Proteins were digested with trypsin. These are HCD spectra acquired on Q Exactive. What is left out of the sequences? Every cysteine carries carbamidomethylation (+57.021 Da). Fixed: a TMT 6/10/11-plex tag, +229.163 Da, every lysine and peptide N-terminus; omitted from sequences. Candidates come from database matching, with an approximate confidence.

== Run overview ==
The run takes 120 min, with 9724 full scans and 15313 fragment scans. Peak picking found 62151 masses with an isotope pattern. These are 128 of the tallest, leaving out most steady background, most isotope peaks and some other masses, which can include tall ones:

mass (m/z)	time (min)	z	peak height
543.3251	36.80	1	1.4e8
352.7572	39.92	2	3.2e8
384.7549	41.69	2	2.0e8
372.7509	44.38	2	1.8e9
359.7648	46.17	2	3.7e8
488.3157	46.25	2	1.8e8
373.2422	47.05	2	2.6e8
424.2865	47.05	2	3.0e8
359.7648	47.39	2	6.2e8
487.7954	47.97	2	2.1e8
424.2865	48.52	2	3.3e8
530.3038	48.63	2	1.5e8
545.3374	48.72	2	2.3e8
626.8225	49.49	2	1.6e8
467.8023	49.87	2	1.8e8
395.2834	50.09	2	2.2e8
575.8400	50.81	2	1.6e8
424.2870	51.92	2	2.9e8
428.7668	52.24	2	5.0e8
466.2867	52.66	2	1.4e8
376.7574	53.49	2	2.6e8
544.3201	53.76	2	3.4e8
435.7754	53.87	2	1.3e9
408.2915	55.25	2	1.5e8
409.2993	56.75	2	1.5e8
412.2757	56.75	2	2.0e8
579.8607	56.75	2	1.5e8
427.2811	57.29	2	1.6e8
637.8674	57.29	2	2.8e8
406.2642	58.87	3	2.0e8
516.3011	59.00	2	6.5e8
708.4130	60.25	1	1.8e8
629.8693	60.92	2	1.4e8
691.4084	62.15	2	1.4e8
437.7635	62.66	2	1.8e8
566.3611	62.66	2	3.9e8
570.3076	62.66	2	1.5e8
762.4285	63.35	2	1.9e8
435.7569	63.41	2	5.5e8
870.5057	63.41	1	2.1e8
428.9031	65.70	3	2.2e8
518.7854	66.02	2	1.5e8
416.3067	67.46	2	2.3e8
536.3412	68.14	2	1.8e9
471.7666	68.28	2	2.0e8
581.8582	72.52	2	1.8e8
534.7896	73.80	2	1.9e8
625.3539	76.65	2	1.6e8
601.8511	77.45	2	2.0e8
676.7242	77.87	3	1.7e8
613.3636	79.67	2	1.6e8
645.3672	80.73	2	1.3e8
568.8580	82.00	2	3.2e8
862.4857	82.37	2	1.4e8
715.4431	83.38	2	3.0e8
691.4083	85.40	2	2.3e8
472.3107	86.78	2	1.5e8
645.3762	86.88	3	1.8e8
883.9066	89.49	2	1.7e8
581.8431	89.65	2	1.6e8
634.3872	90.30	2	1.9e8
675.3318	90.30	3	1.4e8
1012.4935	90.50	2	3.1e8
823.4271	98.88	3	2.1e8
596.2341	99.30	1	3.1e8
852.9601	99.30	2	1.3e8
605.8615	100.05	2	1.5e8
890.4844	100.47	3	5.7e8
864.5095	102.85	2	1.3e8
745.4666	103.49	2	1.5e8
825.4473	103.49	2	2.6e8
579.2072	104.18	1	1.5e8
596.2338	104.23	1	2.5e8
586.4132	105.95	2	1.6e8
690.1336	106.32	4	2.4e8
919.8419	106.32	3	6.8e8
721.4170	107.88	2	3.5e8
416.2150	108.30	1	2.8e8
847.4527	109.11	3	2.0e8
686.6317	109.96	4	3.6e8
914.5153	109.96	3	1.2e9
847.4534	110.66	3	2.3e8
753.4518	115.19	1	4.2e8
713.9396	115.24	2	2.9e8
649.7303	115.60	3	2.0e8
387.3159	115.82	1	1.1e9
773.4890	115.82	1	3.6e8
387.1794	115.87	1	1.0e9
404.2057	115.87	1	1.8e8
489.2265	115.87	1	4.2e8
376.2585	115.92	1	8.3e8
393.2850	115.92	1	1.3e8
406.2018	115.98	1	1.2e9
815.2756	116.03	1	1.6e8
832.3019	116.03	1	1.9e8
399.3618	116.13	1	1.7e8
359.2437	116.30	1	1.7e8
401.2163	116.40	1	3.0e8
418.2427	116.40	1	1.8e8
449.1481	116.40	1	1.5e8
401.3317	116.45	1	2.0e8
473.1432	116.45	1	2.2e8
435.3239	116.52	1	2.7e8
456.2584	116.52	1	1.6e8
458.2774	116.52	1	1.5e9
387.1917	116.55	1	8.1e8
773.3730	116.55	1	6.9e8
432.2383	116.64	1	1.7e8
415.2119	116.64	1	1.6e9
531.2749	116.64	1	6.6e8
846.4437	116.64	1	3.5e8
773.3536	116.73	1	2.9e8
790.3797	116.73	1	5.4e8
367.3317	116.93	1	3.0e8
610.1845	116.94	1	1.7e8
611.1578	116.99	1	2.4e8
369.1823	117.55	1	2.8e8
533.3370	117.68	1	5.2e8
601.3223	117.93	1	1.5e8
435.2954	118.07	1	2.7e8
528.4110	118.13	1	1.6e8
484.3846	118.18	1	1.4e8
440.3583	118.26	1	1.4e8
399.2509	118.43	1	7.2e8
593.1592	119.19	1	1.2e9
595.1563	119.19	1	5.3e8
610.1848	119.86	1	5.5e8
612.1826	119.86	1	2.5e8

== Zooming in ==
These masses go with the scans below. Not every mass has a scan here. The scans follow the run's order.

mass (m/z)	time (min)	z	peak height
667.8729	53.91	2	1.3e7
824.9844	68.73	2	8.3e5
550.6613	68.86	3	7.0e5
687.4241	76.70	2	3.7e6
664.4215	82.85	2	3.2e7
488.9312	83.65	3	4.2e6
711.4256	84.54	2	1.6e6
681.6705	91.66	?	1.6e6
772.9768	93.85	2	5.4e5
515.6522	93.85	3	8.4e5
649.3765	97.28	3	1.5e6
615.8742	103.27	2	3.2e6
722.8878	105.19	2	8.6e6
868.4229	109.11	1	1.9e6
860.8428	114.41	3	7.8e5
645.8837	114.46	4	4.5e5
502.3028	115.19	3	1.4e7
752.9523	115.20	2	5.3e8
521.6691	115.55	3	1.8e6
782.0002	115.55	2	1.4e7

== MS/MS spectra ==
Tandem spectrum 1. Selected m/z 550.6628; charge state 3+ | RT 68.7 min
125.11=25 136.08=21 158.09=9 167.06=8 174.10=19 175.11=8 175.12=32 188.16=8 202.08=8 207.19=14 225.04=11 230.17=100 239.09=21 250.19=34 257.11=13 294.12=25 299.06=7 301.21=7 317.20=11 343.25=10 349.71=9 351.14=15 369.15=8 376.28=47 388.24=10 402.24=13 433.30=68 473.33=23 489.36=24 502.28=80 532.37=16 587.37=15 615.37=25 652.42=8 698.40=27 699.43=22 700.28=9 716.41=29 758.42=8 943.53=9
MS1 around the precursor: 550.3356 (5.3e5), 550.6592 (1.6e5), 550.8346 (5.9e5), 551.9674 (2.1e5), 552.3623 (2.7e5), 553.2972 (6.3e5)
Top candidate: SANITISNSVGK isolated at M+1 (confidence 99%)
Ion assignments:
whole tag	230.17
b1	317.20
y1	376.28
b2	388.24
y2	433.30
b3	502.28
y3	532.37
a4	587.37
b4	615.37
b5-H2O	698.40
b5	716.41

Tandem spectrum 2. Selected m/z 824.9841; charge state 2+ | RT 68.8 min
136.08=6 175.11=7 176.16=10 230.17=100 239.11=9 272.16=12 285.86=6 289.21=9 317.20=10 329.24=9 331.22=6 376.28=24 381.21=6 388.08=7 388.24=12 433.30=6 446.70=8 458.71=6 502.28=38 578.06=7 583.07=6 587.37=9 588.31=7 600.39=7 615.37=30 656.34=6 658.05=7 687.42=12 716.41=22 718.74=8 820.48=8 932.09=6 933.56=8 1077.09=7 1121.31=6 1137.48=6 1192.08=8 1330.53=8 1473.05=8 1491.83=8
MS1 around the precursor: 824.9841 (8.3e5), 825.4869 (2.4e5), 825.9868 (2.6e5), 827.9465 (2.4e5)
Top candidate: SANITISNSVGK (confidence 99%)
Ion assignments:
whole tag	230.17
a1	289.21
b1	317.20
y1	376.28
b2	388.24
y2	433.30
b3	502.28
a4	587.37
b4	615.37
b5	716.41
y6	820.48
y7	933.56

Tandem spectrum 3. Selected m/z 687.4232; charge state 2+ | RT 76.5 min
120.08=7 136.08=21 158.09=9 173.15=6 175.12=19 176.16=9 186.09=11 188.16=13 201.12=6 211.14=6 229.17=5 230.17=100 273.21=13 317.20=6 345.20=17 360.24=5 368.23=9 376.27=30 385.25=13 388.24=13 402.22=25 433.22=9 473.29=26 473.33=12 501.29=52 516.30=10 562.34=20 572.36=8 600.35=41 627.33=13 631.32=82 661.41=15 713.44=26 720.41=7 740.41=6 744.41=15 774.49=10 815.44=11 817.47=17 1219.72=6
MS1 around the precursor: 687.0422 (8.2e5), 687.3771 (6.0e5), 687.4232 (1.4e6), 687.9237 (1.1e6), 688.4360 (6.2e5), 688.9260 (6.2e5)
Top candidate: DGVVLVGEK (confidence 99%)
Ion assignments:
whole tag	230.17
a1	317.20
b1	345.20
y1	376.27
b2	402.22
a3	473.29
b3	501.29
y3	562.34
a4	572.36
b4	600.35
y4	661.41
b5	713.44
y5	774.49

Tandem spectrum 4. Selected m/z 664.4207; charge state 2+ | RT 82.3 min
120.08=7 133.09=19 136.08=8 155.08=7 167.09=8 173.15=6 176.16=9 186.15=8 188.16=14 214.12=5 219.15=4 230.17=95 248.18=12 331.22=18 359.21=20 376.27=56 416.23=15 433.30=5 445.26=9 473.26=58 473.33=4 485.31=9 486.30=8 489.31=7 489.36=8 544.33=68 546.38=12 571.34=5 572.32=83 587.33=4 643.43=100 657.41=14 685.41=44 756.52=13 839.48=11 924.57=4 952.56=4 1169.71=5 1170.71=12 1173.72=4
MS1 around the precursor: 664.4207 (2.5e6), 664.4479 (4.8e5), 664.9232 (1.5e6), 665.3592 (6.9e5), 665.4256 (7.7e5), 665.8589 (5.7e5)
Top candidate: EGGVLPGIK (confidence 99%)
Ion assignments:
int PG	155.08
int GGV	214.12
whole tag	230.17
a1	331.22
b1	359.21
y1	376.27
b2	416.23
a3	445.26
b3	473.26
y2	489.36
a4	544.33
y3	546.38
b4	572.32
y4	643.43
a5	657.41
b5	685.41
y5	756.52
b7	839.48
a8	924.57
b8	952.56

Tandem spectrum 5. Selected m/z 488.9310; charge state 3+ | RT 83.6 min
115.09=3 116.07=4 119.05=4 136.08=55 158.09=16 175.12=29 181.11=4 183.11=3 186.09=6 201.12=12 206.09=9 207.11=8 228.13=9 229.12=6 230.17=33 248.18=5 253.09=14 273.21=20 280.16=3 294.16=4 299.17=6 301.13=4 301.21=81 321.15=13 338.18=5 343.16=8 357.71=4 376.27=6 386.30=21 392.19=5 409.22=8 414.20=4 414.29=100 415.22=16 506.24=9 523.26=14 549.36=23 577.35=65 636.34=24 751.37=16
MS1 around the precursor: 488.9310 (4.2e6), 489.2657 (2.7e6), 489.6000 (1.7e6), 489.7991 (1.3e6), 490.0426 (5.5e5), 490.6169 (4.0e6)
Top candidate: ALYHDLNAYR (confidence 99%)
Ion assignments:
imm Y	136.08
y1-NH3	158.09
y1	175.12
int NA	186.09
int DL-CO	201.12
int LN	228.13
int DL	229.12
whole tag	230.17
int HD	253.09
a1	273.21
int LNA	299.17
int YH	301.13
b1	301.21
y2-NH3	321.15
y2	338.18
int DLN	343.16
b4²⁺	357.71
a2	386.30
y3-NH3	392.19
y3	409.22
int DLNA	414.20
b2	414.29
b5²⁺	415.22
y4-NH3	506.24
y4	523.26
a3	549.36
b3	577.35
y5	636.34
y6	751.37

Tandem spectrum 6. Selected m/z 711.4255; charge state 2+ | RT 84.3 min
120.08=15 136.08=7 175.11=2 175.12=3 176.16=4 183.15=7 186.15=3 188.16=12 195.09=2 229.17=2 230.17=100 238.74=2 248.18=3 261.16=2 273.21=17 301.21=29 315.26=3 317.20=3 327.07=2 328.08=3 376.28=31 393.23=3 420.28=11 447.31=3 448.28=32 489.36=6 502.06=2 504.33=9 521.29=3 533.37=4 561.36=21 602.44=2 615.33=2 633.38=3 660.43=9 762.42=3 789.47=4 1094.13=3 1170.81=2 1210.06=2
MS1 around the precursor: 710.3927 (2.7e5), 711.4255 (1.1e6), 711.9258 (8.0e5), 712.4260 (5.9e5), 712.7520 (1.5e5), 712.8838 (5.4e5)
Top candidate: AFLVEEQK (confidence 99%)
Ion assignments:
imm F	120.08
whole tag	230.17
int FL	261.16
a1	273.21
b1	301.21
y1	376.28
a2	420.28
b2	448.28
y2	504.33
a3	533.37
b3	561.36
y3	633.38
b4	660.43
y4	762.42
b5	789.47

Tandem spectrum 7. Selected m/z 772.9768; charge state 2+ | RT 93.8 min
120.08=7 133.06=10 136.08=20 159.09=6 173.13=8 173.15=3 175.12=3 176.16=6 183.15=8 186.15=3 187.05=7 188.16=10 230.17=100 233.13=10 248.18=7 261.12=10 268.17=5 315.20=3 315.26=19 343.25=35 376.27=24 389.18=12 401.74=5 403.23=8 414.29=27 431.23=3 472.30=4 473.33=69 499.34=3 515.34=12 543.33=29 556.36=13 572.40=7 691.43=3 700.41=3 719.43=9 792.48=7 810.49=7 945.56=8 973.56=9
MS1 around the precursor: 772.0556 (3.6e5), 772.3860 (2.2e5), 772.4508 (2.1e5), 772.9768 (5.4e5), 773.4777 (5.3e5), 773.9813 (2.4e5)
Top candidate: LAEPIGYVPK (confidence 99%)
Ion assignments:
imm Y	136.08
whole tag	230.17
int PIG	268.17
a1	315.26
b1	343.25
y1	376.27
b2	414.29
int PIGY	431.23
y2	473.33
a3	515.34
b3	543.33
y3	572.40
y5	792.48
b6	810.49
a7	945.56
b7	973.56

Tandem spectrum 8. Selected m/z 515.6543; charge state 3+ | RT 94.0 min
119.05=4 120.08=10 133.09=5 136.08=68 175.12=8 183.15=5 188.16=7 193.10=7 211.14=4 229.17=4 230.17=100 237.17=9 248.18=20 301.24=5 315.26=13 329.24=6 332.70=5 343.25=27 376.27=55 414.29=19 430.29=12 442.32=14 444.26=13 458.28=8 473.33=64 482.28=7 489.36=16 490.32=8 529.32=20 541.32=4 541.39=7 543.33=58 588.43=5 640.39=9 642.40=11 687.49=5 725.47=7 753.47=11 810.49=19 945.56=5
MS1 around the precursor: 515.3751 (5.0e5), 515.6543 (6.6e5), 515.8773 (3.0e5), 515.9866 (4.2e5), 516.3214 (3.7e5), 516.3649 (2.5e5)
The same neutral mass as scan 7, in a different charge state and at about the same time. The peaks in common include that scan's b1, b2, b3, b6, y1 and y2.
Top candidate: LAEPIGYVPK (confidence 99%)
Ion assignments:
imm Y	136.08
int PI-CO	183.15
int PI	211.14
whole tag	230.17
y2²⁺	237.17
a1	315.26
b1	343.25
y1	376.27
b2	414.29
y2	473.33
b3	543.33
b4	640.39
a5	725.47
b5	753.47
b6	810.49

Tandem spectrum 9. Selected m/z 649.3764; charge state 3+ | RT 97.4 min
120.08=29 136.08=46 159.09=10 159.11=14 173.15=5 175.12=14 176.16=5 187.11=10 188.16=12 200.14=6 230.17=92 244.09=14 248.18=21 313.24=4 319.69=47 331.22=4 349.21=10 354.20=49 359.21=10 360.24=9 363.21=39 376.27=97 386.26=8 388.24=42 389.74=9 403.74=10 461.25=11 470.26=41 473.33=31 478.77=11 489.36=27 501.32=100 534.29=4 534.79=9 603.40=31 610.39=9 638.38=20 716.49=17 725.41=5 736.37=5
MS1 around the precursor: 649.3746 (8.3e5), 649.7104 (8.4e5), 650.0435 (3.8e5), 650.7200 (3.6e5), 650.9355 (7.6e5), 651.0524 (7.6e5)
Top candidate: GTLHSVDQYLNIK (confidence 99%)
Ion assignments:
imm Y	136.08
int SV-CO	159.11
int SV	187.11
whole tag	230.17
int DQ	244.09
b4²⁺	319.69
b5-H2O²⁺	354.20
a2	360.24
b5²⁺	363.21
y1	376.27
b2	388.24
b6-H2O²⁺	403.74
b7-H2O²⁺	461.25
b7²⁺	470.26
a3	473.33
y2	489.36
b3	501.32
b8²⁺	534.29
y3	603.40
a4	610.39
b4	638.38
y4	716.49
b5	725.41

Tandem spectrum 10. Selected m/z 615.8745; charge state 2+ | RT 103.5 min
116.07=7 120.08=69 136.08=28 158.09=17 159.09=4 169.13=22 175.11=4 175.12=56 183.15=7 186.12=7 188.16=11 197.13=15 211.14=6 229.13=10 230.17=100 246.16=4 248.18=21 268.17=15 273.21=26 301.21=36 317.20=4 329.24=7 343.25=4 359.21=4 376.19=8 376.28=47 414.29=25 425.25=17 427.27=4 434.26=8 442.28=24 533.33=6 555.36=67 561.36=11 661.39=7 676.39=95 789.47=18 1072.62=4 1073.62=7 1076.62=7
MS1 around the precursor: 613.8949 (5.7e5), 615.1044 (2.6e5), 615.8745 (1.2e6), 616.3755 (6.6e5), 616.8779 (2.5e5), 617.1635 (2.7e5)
Top candidate: ALFDIPVAR (confidence 99%)
Ion assignments:
imm F	120.08
y1-NH3	158.09
int PV-CO	169.13
y1	175.12
int IP-CO	183.15
int PV	197.13
int IP	211.14
y2-NH3	229.13
whole tag	230.17
y2	246.16
int PVA	268.17
a1	273.21
b1	301.21
int LFD	376.19
b2	414.29
y4-NH3	425.25
y4	442.28
y5	555.36
b3	561.36
b4	676.39
b5	789.47

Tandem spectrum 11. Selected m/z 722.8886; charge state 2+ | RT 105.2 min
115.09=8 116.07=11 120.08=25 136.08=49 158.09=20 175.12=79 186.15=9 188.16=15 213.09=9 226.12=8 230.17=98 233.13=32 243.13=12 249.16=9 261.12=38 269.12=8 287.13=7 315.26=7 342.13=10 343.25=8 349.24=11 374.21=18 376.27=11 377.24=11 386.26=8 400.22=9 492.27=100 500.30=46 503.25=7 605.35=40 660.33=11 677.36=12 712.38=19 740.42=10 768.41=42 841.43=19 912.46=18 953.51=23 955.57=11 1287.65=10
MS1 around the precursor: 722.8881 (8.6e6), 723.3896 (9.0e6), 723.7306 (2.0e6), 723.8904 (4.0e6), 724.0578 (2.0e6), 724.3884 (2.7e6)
Top candidate: FDIYPYLER (confidence 99%)
Ion assignments:
imm F	120.08
imm Y	136.08
y1-NH3	158.09
y1	175.12
whole tag	230.17
int YP-CO	233.13
int LE	243.13
int YP	261.12
y2-NH3	287.13
a1	349.24
int IYP	374.21
b1	377.24
y3-NH3	400.22
b2	492.27
int PYLE	503.25
b3	605.35
y5-NH3	660.33
y5	677.36
a4	740.42
b4	768.41
y7	953.51

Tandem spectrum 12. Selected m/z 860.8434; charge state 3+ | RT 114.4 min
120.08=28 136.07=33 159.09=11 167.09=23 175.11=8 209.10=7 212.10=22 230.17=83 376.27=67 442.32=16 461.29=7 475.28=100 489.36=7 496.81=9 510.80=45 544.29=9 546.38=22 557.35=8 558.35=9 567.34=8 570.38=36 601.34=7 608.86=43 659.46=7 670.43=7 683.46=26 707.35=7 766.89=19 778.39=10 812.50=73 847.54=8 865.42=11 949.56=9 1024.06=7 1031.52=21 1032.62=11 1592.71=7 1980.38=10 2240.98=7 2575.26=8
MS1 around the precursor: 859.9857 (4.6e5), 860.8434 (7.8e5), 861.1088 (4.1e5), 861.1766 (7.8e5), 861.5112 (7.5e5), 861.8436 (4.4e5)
Top candidate: LVQIEHALTAVGSGQTSLGIK (confidence 99%)
Ion assignments:
int HA	209.10
whole tag	230.17
y1	376.27
b2	442.32
b6²⁺	475.28
y2	489.36
b7²⁺	510.80
y3	546.38
b8²⁺	567.34
b3	570.38
b9-H2O²⁺	608.86
y4	659.46
b4	683.46
b5	812.50
y6	847.54
b6	949.56
y8	1032.62

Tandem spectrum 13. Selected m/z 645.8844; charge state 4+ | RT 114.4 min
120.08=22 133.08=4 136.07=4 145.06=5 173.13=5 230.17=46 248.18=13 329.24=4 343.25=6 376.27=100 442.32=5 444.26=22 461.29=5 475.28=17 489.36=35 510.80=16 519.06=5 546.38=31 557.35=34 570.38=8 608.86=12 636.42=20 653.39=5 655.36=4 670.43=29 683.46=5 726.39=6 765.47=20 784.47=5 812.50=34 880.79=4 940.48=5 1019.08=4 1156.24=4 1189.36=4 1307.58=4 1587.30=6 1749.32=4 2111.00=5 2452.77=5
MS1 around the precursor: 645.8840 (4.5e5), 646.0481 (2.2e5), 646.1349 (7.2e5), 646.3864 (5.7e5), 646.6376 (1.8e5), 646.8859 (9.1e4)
Same neutral mass as scan 12, at another charge and at about the same time. The peaks in common include scan 12's b3, b4, b5, b6²⁺, b7²⁺, y1, y2 and y3.
Top candidate: LVQIEHALTAVGSGQTSLGIK (confidence 99%)
Ion assignments:
int GS	145.06
whole tag	230.17
b1	343.25
y1	376.27
b2	442.32
b6²⁺	475.28
y2	489.36
b7²⁺	510.80
y3	546.38
b3	570.38
b9-H2O²⁺	608.86
b10²⁺	653.39
b4	683.46
b5	812.50

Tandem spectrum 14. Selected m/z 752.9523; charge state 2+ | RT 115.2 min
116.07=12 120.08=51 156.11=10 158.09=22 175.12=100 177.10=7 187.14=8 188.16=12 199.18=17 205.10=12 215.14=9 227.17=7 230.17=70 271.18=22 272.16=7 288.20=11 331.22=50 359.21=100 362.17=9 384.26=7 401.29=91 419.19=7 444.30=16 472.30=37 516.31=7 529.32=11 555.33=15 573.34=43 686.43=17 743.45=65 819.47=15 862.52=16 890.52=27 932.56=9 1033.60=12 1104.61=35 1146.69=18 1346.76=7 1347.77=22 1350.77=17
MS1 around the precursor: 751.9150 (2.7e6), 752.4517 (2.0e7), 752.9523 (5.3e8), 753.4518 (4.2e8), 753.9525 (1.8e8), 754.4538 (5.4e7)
Top candidate: EITLGFVDLLR (confidence 99%)
Ion assignments:
imm F	120.08
y1-NH3	158.09
y1	175.12
int GF-CO	177.10
int IT-CO	187.14
int LL-CO	199.18
int GF	205.10
int IT	215.14
int LL	227.17
whole tag	230.17
y2-NH3	271.18
int TLG	272.16
y2	288.20
a1	331.22
b1	359.21
int FVD	362.17
y3-NH3	384.26
y3	401.29
int GFVD	419.19
a2	444.30
b2	472.30
y4	516.31
b3-H2O	555.33
b3	573.34
b4	686.43
b5	743.45
y7	819.47
a6	862.52
b6	890.52
y8	932.56
y9	1033.60
b8	1104.61
y10	1146.69

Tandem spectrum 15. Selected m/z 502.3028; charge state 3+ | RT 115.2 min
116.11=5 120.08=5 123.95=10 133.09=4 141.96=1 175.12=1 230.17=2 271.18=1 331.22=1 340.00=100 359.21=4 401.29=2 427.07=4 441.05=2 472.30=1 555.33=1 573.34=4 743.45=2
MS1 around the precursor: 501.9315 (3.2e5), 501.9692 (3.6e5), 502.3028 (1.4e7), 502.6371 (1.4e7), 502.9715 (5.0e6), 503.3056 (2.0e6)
The same neutral mass as scan 14, in a different charge state and at about the same time. Recurring here: scan 14's b1, b2, b3, b5, y1 and y3.
Top candidate: EITLGFVDLLR (confidence 99%)
Ion assignments:
imm F	120.08
y1	175.12
whole tag	230.17
y2-NH3	271.18
a1	331.22
b1	359.21
y3	401.29
b2	472.30
b3-H2O	555.33
b3	573.34
b5	743.45

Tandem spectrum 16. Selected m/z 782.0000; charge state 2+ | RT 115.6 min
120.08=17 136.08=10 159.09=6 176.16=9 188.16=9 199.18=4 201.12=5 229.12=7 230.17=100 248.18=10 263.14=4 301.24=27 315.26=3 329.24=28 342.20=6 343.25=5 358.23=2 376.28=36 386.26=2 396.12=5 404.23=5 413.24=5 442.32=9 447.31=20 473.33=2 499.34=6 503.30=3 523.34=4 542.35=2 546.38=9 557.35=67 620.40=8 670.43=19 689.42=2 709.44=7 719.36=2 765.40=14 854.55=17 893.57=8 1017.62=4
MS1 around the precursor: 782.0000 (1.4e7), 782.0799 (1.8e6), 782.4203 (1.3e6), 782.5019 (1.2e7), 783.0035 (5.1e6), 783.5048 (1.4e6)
Top candidate: VLDLLAYVAK (confidence 99%)
Ion assignments:
imm Y	136.08
int LD-CO	201.12
int LD	229.12
whole tag	230.17
int YV	263.14
a1	301.24
b1	329.24
int LDL	342.20
y1	376.28
int DLLA	413.24
b2	442.32
y2	447.31
y3	546.38
b3	557.35
b4	670.43
y4	709.44
b6	854.55
y6	893.57
b7	1017.62

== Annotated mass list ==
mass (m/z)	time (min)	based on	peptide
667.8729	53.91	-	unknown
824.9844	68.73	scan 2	SANITISNSVGK
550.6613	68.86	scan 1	SANITISNSVGK isolated at M+1
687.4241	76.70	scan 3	DGVVLVGEK
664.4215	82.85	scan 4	EGGVLPGIK
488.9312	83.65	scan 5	ALYHDLNAYR
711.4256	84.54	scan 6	AFLVEEQK
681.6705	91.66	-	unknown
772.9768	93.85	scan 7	LAEPIGYVPK
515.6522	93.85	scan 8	LAEPIGYVPK
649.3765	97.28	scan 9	GTLHSVDQYLNIK
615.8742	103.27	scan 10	ALFDIPVAR
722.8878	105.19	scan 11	FDIYPYLER
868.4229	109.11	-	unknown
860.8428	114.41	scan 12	LVQIEHALTAVGSGQTSLGIK
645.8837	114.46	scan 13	LVQIEHALTAVGSGQTSLGIK
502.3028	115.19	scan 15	EITLGFVDLLR
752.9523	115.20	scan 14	EITLGFVDLLR
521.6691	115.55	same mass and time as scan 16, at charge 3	VLDLLAYVAK
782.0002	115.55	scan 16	VLDLLAYVAK